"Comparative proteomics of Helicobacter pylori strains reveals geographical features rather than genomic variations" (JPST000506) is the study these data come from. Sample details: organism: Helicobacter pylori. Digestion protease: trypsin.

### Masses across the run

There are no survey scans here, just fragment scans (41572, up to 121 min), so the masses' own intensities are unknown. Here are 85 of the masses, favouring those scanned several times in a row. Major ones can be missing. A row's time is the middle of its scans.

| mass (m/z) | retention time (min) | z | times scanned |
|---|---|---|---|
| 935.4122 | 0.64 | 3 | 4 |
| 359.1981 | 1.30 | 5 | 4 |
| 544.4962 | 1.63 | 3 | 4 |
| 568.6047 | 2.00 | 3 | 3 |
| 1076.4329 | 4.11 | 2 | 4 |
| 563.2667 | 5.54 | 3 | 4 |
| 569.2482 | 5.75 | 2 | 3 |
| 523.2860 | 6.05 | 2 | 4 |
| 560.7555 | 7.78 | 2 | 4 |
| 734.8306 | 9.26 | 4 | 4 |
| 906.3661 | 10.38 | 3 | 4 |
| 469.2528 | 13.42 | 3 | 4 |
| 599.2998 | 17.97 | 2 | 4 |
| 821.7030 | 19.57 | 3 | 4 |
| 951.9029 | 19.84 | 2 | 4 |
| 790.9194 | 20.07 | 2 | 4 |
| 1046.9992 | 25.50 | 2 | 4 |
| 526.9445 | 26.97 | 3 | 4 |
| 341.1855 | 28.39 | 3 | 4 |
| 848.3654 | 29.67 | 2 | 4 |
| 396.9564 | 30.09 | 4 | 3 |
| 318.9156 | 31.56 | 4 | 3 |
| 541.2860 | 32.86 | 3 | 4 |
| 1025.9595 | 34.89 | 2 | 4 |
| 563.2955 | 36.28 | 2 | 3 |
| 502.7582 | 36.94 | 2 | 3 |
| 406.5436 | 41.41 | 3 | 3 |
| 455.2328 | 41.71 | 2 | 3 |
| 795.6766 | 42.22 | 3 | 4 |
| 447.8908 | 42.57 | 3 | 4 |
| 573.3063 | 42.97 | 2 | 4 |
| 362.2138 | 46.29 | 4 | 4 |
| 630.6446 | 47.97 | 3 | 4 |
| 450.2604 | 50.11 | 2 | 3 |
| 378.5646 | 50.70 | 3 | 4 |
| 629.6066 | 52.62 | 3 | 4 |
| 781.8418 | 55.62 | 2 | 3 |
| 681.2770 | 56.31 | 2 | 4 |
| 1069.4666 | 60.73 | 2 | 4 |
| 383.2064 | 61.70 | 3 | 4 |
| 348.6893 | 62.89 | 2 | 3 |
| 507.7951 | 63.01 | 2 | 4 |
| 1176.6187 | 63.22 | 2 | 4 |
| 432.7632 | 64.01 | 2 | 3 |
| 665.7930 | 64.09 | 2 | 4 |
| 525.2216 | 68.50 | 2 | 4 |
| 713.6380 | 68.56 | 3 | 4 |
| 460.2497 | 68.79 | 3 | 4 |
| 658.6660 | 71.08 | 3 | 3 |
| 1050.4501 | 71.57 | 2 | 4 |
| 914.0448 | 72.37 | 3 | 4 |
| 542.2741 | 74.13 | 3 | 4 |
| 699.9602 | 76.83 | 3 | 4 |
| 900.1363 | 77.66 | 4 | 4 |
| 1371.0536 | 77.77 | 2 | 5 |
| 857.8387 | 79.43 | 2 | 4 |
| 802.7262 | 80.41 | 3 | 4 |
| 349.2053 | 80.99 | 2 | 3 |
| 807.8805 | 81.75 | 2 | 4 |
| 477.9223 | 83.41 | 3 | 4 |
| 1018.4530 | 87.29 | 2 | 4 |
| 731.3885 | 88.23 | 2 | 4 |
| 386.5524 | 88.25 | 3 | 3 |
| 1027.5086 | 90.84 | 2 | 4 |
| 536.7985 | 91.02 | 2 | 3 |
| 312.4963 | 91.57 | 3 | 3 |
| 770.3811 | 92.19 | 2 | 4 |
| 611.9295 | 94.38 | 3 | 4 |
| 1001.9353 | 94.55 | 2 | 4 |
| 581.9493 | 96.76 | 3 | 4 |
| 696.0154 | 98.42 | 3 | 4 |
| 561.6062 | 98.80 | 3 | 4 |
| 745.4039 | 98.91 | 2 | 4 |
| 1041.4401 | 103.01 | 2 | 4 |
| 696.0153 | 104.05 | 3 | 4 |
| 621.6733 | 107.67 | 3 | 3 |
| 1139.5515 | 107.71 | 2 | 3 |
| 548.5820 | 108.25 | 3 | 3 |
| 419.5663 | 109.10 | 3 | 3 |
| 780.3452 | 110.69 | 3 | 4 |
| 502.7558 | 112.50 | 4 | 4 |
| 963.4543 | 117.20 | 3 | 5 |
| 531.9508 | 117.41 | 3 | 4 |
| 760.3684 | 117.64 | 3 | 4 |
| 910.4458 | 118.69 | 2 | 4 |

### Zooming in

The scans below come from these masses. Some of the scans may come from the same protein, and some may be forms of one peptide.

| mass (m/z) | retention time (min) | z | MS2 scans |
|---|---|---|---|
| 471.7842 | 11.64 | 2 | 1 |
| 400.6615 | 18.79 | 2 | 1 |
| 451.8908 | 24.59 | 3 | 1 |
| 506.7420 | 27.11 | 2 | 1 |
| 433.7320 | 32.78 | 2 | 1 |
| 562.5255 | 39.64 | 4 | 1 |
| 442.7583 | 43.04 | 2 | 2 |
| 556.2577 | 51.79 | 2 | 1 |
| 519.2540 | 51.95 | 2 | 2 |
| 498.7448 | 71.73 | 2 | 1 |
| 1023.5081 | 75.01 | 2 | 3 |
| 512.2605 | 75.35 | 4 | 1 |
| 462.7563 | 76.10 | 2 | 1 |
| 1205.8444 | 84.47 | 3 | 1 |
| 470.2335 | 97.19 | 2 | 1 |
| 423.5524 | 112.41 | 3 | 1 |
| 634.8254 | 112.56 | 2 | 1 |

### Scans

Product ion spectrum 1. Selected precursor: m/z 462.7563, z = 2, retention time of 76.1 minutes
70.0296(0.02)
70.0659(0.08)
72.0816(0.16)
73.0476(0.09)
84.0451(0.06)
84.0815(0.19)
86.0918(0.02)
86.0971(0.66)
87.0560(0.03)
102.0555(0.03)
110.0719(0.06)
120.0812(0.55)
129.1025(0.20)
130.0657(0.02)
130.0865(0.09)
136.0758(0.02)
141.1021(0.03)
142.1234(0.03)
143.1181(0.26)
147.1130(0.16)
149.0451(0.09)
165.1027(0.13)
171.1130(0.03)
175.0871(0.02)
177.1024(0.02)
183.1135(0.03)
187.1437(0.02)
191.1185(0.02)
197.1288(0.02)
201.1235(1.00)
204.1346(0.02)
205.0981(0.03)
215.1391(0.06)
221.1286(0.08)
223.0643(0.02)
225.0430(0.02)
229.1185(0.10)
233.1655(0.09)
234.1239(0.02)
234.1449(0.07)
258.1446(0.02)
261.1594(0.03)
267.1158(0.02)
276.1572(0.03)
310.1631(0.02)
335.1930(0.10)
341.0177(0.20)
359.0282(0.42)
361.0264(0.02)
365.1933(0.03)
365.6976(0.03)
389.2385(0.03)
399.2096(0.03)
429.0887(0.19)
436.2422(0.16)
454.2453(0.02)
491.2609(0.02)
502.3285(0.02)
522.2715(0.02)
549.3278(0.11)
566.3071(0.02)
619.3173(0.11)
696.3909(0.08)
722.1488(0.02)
Possible sequences:
- DIFITTSK (almost certain, 99%)
Peak annotations: 147.1130 is y1, 234.1449 is y2, 335.1930 is y3, 436.2422 is y4, 549.3278 is y5, 696.3909 is y6, 229.1185 is b2, 129.1025 is y1-H2O, 130.0865 is y1-NH3, 201.1235 is a2, 454.2453 is precursor-NH3++, 187.1437 is IT-CO internal, 197.1288 is IT-H2O internal, 215.1391 is IT internal, 233.1655 is IF-CO internal, 261.1594 is IF internal, 84.0815 is K-NH3 immonium, 86.0971 is L/I immonium, 120.0812 is F immonium

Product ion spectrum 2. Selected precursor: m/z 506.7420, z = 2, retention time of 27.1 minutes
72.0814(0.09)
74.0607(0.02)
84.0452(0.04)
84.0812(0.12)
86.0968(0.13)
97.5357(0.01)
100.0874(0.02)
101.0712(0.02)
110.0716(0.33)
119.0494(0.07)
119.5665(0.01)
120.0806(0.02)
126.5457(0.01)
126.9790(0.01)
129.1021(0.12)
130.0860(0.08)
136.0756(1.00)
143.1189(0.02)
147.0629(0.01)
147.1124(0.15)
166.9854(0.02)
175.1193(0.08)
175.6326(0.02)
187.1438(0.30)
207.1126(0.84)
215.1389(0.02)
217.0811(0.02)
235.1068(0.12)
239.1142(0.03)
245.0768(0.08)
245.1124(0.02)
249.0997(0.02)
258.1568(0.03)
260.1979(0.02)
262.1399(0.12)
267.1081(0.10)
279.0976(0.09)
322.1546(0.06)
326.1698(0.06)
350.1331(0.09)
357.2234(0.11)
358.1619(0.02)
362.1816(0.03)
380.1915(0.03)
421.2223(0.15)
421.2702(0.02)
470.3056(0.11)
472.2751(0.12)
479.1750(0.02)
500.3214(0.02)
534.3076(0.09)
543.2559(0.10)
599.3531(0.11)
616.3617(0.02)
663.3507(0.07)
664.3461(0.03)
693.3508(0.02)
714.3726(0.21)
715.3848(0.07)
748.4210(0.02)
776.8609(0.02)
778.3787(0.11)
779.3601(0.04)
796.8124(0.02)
Possible sequences:
- AYDEIVM(+15.99)R (almost certain, 99%)
Peak annotations: 175.1193 is y1, 322.1546 is y2, 421.2223 is y3, 534.3076 is y4, 663.3507 is y5, 778.3787 is y6, 235.1068 is b2, 350.1331 is b3, 479.1750 is b4, 258.1568 is y2-CH4SO, 357.2234 is y3-CH4SO, 470.3056 is y4-CH4SO, 599.3531 is y5-CH4SO, 207.1126 is a2, 217.0811 is DE-CO internal, 245.0768 is DE internal, 279.0976 is YD internal, 358.1619 is DEI internal, 72.0814 is V immonium, 84.0452 is E-H2O immonium, 86.0968 is L/I immonium, 136.0756 is Y immonium

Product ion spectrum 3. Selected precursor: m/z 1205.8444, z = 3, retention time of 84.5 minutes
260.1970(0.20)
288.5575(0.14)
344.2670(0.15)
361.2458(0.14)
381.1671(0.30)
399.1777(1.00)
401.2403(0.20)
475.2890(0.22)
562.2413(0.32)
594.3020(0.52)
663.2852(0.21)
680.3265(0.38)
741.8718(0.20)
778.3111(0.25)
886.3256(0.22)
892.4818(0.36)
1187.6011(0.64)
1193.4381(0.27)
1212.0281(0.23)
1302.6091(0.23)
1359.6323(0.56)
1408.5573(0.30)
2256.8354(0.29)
Possible sequences: unassigned

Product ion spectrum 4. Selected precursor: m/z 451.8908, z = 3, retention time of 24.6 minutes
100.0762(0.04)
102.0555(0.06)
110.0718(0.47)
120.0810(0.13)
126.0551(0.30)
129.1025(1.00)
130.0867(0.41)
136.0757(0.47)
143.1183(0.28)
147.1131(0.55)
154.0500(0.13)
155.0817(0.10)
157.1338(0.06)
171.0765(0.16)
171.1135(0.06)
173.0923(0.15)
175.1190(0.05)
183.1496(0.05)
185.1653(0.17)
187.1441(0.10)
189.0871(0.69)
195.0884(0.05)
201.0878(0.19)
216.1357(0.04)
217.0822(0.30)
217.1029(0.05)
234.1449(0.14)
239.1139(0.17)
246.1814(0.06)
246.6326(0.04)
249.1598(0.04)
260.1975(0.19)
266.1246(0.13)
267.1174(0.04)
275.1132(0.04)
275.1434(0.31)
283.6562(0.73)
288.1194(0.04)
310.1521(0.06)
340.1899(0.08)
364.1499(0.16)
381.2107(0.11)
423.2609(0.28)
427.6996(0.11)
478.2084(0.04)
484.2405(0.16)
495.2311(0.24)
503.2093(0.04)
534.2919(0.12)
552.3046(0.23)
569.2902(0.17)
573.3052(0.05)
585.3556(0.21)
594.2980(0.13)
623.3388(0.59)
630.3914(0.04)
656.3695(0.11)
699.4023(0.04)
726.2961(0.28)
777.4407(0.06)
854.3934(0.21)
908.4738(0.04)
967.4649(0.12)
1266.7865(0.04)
Possible sequences:
- SEAVIKDDDFSK (almost certain, 98%)
Peak annotations: 147.1131 is y1, 234.1449 is y2, 381.2107 is y3, 726.2961 is y6, 854.3934 is y7, 427.6996 is y7++, 484.2405 is y8++, 569.2902 is y10++, 217.0822 is b2, 288.1194 is b3, 129.1025 is y1-H2O, 130.0867 is y1-NH3, 216.1357 is y2-H2O, 189.0871 is a2, 102.0555 is E immonium, 120.0810 is F immonium

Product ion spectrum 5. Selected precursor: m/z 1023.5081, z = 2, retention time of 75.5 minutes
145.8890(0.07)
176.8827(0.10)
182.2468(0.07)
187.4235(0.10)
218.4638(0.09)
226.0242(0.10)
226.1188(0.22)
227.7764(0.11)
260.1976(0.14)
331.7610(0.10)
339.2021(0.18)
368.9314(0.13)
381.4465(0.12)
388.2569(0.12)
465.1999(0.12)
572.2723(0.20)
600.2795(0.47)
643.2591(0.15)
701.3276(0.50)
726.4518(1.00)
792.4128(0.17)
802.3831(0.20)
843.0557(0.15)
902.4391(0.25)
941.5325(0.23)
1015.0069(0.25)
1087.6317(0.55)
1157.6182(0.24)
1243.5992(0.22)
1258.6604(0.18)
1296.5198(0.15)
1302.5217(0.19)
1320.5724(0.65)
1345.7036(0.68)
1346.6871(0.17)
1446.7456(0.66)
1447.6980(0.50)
Possible sequences:
- IEGYHTSTSESQPQLQLK (almost certain, 99%)
Peak annotations: 260.1976 is y2, 388.2569 is y3, 726.4518 is y6, 1157.6182 is y10, 1258.6604 is y11, 1345.7036 is y12, 1446.7456 is y13, 792.4128 is y14++, 600.2795 is b5, 701.3276 is b6, 1320.5724 is b12, 1015.0069 is precursor-NH3++, 226.1188 is QP internal, 339.2021 is PQL internal

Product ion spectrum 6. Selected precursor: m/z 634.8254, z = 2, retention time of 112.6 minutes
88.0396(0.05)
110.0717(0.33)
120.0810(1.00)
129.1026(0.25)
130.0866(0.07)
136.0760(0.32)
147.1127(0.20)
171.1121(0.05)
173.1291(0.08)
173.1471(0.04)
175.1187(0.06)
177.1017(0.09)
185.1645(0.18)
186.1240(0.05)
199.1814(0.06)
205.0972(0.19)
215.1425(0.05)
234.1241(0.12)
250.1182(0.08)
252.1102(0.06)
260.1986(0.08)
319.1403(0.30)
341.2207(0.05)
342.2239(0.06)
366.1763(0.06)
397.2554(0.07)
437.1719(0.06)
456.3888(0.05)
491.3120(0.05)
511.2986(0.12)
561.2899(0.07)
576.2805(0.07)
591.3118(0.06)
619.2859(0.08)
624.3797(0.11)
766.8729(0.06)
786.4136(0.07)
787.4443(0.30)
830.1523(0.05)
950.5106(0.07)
Possible sequences:
- FGNYYLNHLK (almost certain, 99%)
Peak annotations: 147.1127 is y1, 260.1986 is y2, 397.2554 is y3, 511.2986 is y4, 624.3797 is y5, 787.4443 is y6, 950.5106 is y7, 561.2899 is y9++, 205.0972 is b2, 319.1403 is b3, 129.1026 is y1-H2O, 130.0866 is y1-NH3, 177.1017 is a2, 252.1102 is NH internal, 110.0717 is H immonium, 120.0810 is F immonium, 136.0760 is Y immonium

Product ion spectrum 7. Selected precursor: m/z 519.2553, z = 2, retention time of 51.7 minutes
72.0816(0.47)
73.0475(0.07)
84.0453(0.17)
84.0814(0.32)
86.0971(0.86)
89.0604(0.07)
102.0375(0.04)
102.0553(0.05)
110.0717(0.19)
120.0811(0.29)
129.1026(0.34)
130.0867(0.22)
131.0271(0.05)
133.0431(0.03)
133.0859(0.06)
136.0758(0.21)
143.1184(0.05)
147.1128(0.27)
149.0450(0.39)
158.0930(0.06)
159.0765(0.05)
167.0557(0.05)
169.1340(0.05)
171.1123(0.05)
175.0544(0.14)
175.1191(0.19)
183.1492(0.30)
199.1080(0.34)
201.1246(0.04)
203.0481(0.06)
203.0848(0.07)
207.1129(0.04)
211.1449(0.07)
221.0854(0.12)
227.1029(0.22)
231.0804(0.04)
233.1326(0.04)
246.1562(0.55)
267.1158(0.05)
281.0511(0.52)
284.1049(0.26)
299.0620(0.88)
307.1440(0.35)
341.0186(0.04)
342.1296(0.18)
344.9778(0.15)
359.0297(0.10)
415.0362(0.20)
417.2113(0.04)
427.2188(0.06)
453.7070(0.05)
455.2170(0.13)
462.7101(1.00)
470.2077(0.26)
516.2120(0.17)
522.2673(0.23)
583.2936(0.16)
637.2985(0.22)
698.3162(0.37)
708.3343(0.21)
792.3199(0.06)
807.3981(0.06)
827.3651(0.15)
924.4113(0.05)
Possible sequences:
- LPEDIYC(+57.02)K (highly likely, 90%)
Peak annotations: 147.1128 is y1, 307.1440 is y2, 470.2077 is y3, 583.2936 is y4, 698.3162 is y5, 827.3651 is y6, 924.4113 is y7, 462.7101 is y7++, 211.1449 is b2, 455.2170 is b4, 129.1026 is y1-H2O, 130.0867 is y1-NH3, 453.7070 is y7-H2O++, 183.1492 is a2, 427.2188 is a4, 342.1296 is PED internal, 84.0453 is E-H2O immonium, 84.0814 is K-NH3 immonium, 86.0971 is L/I immonium, 102.0553 is E immonium, 133.0431 is C(cam) immonium, 136.0758 is Y immonium

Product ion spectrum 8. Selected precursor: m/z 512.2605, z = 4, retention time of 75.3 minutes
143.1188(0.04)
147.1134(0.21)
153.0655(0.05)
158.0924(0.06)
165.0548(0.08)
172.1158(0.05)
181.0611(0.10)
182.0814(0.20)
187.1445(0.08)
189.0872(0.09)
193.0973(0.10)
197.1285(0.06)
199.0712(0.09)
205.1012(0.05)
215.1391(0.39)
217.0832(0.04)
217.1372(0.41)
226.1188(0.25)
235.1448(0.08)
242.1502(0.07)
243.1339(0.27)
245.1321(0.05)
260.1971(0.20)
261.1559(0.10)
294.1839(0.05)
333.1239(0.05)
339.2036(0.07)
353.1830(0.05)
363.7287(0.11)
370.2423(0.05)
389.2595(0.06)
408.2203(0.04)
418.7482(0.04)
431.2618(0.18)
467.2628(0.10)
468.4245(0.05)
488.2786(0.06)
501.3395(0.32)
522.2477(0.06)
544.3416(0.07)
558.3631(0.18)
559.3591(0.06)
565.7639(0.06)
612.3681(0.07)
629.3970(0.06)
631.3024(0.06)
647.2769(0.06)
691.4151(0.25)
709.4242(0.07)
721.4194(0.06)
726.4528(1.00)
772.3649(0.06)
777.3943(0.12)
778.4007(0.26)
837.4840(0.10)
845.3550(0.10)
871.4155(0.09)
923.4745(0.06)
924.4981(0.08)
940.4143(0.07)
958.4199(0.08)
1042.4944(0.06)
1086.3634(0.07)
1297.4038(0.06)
Possible sequences:
- IEGYHTSTSESQPQLQLK (highly likely, 90%)
Peak annotations: 147.1134 is y1, 260.1971 is y2, 501.3395 is y4, 629.3970 is y5, 726.4528 is y6, 363.7287 is y6++, 243.1339 is b2, 370.2423 is y3-H2O, 612.3681 is y5-NH3, 709.4242 is y6-NH3, 837.4840 is y7-NH3, 958.4199 is b9-H2O, 215.1391 is a2, 339.2036 is PQL internal, 467.2628 is QPQL internal

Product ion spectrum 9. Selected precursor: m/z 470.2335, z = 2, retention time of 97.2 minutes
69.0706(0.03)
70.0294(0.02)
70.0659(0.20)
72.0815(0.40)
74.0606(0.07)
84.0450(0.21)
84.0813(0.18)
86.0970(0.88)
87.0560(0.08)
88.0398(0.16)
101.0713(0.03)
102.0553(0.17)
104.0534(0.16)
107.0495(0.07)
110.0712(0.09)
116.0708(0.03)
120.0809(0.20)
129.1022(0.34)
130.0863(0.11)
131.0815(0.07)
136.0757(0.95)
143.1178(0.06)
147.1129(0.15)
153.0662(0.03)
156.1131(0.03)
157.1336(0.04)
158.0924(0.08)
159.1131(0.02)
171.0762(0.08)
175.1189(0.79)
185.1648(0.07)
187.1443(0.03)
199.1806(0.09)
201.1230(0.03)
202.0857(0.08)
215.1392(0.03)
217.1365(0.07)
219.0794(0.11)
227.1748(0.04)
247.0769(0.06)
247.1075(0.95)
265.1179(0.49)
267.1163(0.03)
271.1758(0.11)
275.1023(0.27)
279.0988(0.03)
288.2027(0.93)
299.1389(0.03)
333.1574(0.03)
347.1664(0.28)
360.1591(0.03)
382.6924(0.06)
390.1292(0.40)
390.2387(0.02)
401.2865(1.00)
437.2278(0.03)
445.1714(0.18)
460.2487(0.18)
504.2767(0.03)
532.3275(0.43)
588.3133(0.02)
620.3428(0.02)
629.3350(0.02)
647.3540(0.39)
Possible sequences:
- EYDMIIR (almost certain, 98%)
Peak annotations: 175.1189 is y1, 288.2027 is y2, 401.2865 is y3, 532.3275 is y4, 647.3540 is y5, 158.0924 is y1-NH3, 271.1758 is y2-NH3, 275.1023 is b2-H2O, 390.1292 is b3-H2O, 102.0553 is a1, 265.1179 is a2, 199.1806 is II-CO internal, 219.0794 is DM-CO internal, 227.1748 is II internal, 247.0769 is DM internal, 279.0988 is YD internal, 360.1591 is DMI internal, 84.0450 is E-H2O immonium, 86.0970 is L/I immonium, 88.0398 is D immonium, 104.0534 is M immonium, 136.0757 is Y immonium

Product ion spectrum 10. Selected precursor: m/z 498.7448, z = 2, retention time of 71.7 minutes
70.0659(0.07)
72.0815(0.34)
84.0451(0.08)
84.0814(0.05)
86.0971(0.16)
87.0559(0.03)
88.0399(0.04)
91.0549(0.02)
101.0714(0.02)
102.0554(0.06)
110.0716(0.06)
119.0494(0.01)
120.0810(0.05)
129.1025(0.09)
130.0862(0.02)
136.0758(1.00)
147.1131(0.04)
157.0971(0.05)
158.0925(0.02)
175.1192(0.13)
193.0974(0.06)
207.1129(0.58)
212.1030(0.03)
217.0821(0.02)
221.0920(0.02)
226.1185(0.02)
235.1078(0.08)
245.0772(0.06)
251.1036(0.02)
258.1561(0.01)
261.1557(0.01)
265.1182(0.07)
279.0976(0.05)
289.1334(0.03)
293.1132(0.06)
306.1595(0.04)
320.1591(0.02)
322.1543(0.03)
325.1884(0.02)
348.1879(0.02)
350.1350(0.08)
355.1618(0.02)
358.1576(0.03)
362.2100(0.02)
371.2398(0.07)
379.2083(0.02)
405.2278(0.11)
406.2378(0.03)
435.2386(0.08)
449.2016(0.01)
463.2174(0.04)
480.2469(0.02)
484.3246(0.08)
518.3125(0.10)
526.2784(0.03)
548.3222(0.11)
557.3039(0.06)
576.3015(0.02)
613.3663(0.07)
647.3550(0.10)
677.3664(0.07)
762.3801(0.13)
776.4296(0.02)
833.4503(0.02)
Relative to scan 2, the neutral mass is about 15.99 Da lighter. Recurring here: scan 2's b2, b3 and y1. Moved by the same mass: that scan's y2 to 306.1595, y3 to 405.2278, y4 to 518.3125, y5 to 647.3550, y6 to 762.3801.
Possible sequences:
- AYDEIVMR (almost certain, 99%)
Peak annotations: 175.1192 is y1, 306.1595 is y2, 405.2278 is y3, 518.3125 is y4, 647.3550 is y5, 762.3801 is y6, 235.1078 is b2, 350.1350 is b3, 158.0925 is y1-NH3, 289.1334 is y2-NH3, 207.1129 is a2, 217.0821 is DE-CO internal, 245.0772 is DE internal, 251.1036 is YD-CO internal, 279.0976 is YD internal, 72.0815 is V immonium, 84.0451 is E-H2O immonium, 86.0971 is L/I immonium, 88.0399 is D immonium, 102.0554 is E immonium, 136.0758 is Y immonium
Probable second peptide in the scan: VGYEIIM(+15.99)R, 2+, precursor 498.76. Ions: 157.0971 is b2, 320.1591 is b3, 322.1543 is y2, 435.2386 is y3, 449.2016 is b4, 548.3222 is y4, 677.3664 is y5

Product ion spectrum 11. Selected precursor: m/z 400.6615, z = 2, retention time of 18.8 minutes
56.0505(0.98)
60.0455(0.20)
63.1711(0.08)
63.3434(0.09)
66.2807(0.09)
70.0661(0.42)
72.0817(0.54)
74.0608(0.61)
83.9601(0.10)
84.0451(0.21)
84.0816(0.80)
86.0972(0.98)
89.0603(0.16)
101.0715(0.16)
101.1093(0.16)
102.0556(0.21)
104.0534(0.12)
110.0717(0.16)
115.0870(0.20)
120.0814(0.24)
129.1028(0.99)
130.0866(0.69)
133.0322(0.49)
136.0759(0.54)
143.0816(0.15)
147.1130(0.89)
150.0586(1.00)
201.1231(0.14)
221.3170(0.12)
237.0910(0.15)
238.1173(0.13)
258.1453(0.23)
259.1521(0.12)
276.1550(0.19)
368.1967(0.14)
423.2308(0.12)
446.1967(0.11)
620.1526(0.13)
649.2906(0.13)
Possible sequences: not identified

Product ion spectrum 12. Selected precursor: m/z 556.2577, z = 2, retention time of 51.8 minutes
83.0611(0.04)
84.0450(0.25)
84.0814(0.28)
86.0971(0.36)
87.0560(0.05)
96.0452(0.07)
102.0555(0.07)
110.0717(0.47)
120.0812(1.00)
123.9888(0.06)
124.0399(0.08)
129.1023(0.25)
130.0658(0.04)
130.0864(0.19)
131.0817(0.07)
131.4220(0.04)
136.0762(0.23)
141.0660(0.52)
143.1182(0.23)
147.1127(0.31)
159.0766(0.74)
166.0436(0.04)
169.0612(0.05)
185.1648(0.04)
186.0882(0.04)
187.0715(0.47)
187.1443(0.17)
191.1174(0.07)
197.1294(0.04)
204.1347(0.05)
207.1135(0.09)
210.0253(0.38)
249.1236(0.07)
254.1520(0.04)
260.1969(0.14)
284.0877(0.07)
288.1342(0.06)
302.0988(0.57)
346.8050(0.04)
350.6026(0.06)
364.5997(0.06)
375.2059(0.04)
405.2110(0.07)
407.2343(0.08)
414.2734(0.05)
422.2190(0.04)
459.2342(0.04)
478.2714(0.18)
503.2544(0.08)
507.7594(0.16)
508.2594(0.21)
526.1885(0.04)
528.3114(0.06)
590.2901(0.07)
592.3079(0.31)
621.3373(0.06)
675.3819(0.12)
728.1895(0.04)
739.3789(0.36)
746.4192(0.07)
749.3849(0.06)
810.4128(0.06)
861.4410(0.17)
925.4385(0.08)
Possible sequences:
- GEDAFNAM(+15.99)LK (almost certain, 99%)
Peak annotations: 147.1127 is y1, 260.1969 is y2, 407.2343 is y3, 478.2714 is y4, 592.3079 is y5, 739.3789 is y6, 810.4128 is y7, 925.4385 is y8, 187.0715 is b2, 302.0988 is b3, 129.1023 is y1-H2O, 130.0864 is y1-NH3, 414.2734 is y4-CH4SO, 528.3114 is y5-CH4SO, 675.3819 is y6-CH4SO, 746.4192 is y7-CH4SO, 861.4410 is y8-CH4SO, 169.0612 is b2-H2O, 284.0877 is b3-H2O, 159.0766 is a2, 186.0882 is NA internal, 84.0450 is E-H2O immonium, 84.0814 is K-NH3 immonium, 86.0971 is L/I immonium, 87.0560 is N immonium, 102.0555 is E immonium, 120.0812 is F immonium

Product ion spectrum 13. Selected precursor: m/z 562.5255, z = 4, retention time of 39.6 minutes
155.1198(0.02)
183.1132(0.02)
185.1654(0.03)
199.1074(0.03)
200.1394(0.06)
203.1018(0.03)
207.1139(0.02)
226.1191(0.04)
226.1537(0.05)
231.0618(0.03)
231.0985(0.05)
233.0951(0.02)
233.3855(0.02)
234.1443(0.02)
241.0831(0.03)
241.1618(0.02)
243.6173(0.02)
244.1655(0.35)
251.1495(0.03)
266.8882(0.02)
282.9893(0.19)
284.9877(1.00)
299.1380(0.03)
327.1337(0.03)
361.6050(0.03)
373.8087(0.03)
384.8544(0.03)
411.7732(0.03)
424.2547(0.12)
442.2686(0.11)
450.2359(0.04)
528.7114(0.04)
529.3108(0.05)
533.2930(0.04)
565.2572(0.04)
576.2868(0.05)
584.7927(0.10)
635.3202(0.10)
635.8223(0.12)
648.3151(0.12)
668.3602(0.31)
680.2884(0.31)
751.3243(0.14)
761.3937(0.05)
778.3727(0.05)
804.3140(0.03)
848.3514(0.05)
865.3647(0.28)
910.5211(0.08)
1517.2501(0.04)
Possible sequences: unidentified

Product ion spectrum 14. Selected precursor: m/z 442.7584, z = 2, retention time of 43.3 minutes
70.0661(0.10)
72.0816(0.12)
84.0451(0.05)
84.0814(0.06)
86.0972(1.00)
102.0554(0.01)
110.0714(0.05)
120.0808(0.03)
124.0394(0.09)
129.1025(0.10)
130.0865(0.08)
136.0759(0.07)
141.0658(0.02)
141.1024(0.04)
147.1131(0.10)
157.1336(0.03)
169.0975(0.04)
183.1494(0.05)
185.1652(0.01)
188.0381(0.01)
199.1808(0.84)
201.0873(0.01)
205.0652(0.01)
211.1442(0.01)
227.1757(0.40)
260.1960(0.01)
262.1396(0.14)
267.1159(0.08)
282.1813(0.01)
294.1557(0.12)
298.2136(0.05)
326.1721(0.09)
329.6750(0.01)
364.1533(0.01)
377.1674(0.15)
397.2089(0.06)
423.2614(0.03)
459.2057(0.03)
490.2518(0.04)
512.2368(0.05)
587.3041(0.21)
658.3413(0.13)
Possible sequences:
- LLAPIDDK (almost certain, 99%)
Peak annotations: 147.1131 is y1, 262.1396 is y2, 377.1674 is y3, 490.2518 is y4, 587.3041 is y5, 294.1557 is y5++, 658.3413 is y6, 329.6750 is y6++, 227.1757 is b2, 298.2136 is b3, 129.1025 is y1-H2O, 130.0865 is y1-NH3, 199.1808 is a2, 141.1024 is AP-CO internal, 169.0975 is AP internal, 183.1494 is PI-CO internal, 211.1442 is PI internal, 282.1813 is LAP internal, 326.1721 is PID internal, 397.2089 is APID internal, 70.0661 is P immonium, 84.0814 is K-NH3 immonium, 86.0972 is L/I immonium

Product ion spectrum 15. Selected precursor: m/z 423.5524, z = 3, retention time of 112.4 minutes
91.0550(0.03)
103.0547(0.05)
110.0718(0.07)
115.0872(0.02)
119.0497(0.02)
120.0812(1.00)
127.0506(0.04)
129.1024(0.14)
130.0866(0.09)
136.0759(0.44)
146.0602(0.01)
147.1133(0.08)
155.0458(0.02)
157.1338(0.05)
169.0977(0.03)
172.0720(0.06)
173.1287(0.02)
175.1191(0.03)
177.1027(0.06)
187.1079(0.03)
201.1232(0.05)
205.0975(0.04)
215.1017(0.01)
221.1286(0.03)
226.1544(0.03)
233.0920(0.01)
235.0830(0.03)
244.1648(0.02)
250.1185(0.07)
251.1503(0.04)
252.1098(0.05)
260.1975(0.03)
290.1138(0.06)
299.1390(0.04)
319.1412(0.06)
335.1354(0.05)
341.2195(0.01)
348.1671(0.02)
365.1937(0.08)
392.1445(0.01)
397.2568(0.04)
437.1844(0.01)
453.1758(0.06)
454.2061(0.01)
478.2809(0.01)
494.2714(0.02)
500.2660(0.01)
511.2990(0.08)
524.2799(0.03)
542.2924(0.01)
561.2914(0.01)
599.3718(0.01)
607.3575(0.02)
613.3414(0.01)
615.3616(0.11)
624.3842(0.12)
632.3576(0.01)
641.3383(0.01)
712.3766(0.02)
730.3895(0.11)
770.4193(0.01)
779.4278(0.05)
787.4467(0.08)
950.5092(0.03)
The same neutral mass as scan 6, at another charge and at about the same time. The peaks in common include that scan's y1, y2, y3, y4, y5, y6, y7 and y9++.
Possible sequences:
- FGNYYLNHLK (almost certain, 99%)
Peak annotations: 147.1133 is y1, 260.1975 is y2, 397.2568 is y3, 511.2990 is y4, 624.3842 is y5, 787.4467 is y6, 950.5092 is y7, 561.2914 is y9++, 205.0975 is b2, 319.1412 is b3, 129.1024 is y1-H2O, 130.0866 is y1-NH3, 494.2714 is y4-NH3, 607.3575 is y5-NH3, 770.4193 is y6-NH3, 177.1027 is a2, 172.0720 is GN internal, 251.1503 is HL internal, 252.1098 is NH internal, 335.1354 is GNY internal, 365.1937 is LNH internal, 478.2809 is LNHL internal, 110.0718 is H immonium, 120.0812 is F immonium, 136.0759 is Y immonium

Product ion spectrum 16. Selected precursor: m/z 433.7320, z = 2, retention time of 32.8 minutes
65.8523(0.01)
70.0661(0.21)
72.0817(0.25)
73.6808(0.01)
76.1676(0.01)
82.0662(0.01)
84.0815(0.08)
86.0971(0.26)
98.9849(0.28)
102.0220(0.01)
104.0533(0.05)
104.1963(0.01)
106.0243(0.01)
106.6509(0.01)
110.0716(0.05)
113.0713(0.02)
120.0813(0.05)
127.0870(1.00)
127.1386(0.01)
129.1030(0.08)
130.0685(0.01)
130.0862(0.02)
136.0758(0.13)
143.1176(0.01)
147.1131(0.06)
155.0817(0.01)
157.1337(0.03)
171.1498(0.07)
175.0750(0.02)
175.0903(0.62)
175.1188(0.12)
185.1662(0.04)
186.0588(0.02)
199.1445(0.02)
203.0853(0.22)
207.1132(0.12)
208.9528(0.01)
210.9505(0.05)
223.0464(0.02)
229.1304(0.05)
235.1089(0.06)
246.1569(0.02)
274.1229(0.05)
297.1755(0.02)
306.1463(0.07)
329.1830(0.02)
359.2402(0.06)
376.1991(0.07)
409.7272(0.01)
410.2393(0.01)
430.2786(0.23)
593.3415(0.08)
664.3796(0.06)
Possible sequences:
- AMAYAIAR (almost certain, 99%)
Peak annotations: 175.1188 is y1, 246.1569 is y2, 359.2402 is y3, 430.2786 is y4, 593.3415 is y5, 297.1755 is y5++, 664.3796 is y6, 203.0853 is b2, 274.1229 is b3, 229.1304 is y2-NH3, 175.0903 is a2, 207.1132 is AY-CO internal, 235.1089 is AY internal, 306.1463 is AYA internal, 86.0971 is L/I immonium, 104.0533 is M immonium, 136.0758 is Y immonium

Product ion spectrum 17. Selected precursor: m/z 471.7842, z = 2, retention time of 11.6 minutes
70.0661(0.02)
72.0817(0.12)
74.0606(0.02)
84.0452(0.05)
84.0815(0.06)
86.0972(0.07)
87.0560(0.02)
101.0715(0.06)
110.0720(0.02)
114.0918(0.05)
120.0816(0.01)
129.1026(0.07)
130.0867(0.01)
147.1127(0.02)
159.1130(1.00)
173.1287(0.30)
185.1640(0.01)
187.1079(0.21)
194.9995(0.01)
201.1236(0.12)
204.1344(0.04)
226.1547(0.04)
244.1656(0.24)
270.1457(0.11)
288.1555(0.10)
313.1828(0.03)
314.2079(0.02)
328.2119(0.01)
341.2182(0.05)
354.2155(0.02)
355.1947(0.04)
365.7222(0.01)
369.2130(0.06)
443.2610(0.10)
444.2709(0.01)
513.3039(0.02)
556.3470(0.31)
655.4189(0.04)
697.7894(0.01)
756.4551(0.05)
Possible sequences:
- SVTVLAQPK (almost certain, 99%)
Peak annotations: 147.1127 is y1, 244.1656 is y2, 443.2610 is y4, 556.3470 is y5, 655.4189 is y6, 328.2119 is y6++, 756.4551 is y7, 187.1079 is b2, 288.1555 is b3, 129.1026 is y1-H2O, 130.0867 is y1-NH3, 226.1547 is y2-H2O, 354.2155 is y3-H2O, 355.1947 is y3-NH3, 270.1457 is b3-H2O, 369.2130 is b4-H2O, 159.1130 is a2, 173.1287 is VT-CO internal, 201.1236 is VT internal, 314.2079 is TVL internal, 70.0661 is P immonium, 72.0817 is V immonium, 74.0606 is T immonium, 84.0452 is Q-NH3 immonium, 84.0815 is K-NH3 immonium, 86.0972 is L/I immonium, 101.0715 is Q immonium

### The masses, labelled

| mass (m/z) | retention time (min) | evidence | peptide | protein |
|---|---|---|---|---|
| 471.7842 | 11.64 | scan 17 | SVTVLAQPK | hefC |
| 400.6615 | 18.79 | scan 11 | unassigned | - |
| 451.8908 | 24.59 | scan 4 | SEAVIKDDDFSK | Lytic transglycosylase domain-containing protein (A0ABD7CCZ3) |
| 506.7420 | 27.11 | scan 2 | AYDEIVM(+15.99)R | tenA |
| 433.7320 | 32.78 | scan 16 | AMAYAIAR | Lytic transglycosylase domain-containing protein (A0ABD7CCZ3) |
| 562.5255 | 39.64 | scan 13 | unassigned | - |
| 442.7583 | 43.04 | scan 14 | LLAPIDDK | hefC |
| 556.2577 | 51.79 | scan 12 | GEDAFNAM(+15.99)LK | a variant or close relative of Lytic transglycosylase domain-containing protein (A0ABD7CCZ3) |
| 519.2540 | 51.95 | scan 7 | LPEDIYC(+57.02)K | Lytic transglycosylase domain-containing protein (A0ABD7CCZ3) |
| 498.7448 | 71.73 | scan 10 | AYDEIVMR | tenA |
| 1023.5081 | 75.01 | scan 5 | IEGYHTSTSESQPQLQLK | hefC |
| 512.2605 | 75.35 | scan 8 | IEGYHTSTSESQPQLQLK | hefC |
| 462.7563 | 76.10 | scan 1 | DIFITTSK | tenA |
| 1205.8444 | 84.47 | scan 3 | unassigned | - |
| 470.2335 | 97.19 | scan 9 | EYDMIIR | hefC |
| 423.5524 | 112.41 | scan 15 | FGNYYLNHLK | Lytic transglycosylase domain-containing protein (A0ABD7CCZ3) |
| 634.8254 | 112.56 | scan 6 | FGNYYLNHLK | Lytic transglycosylase domain-containing protein (A0ABD7CCZ3) |

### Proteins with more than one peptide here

- Scans 1, 2 and 10: 2 peptides of Thiaminase II (tenA, A0AAE7P8M3). These scans cover residues 62-69 and 198-205 of its 218 residues.
- Scans 4, 6, 7, 12, 15 and 16: 5 peptides of Lytic transglycosylase domain-containing protein (HGK51_03165, A0ABD7CCZ3) or of its close relatives.
- Scans 5, 8, 9, 14 and 17: 4 peptides of Efflux RND transporter permease subunit HefC (hefC, A0A7K1P0W8). These scans cover residues 691-708, 747-753, 803-811 and 1007-1014 of its 1026 residues.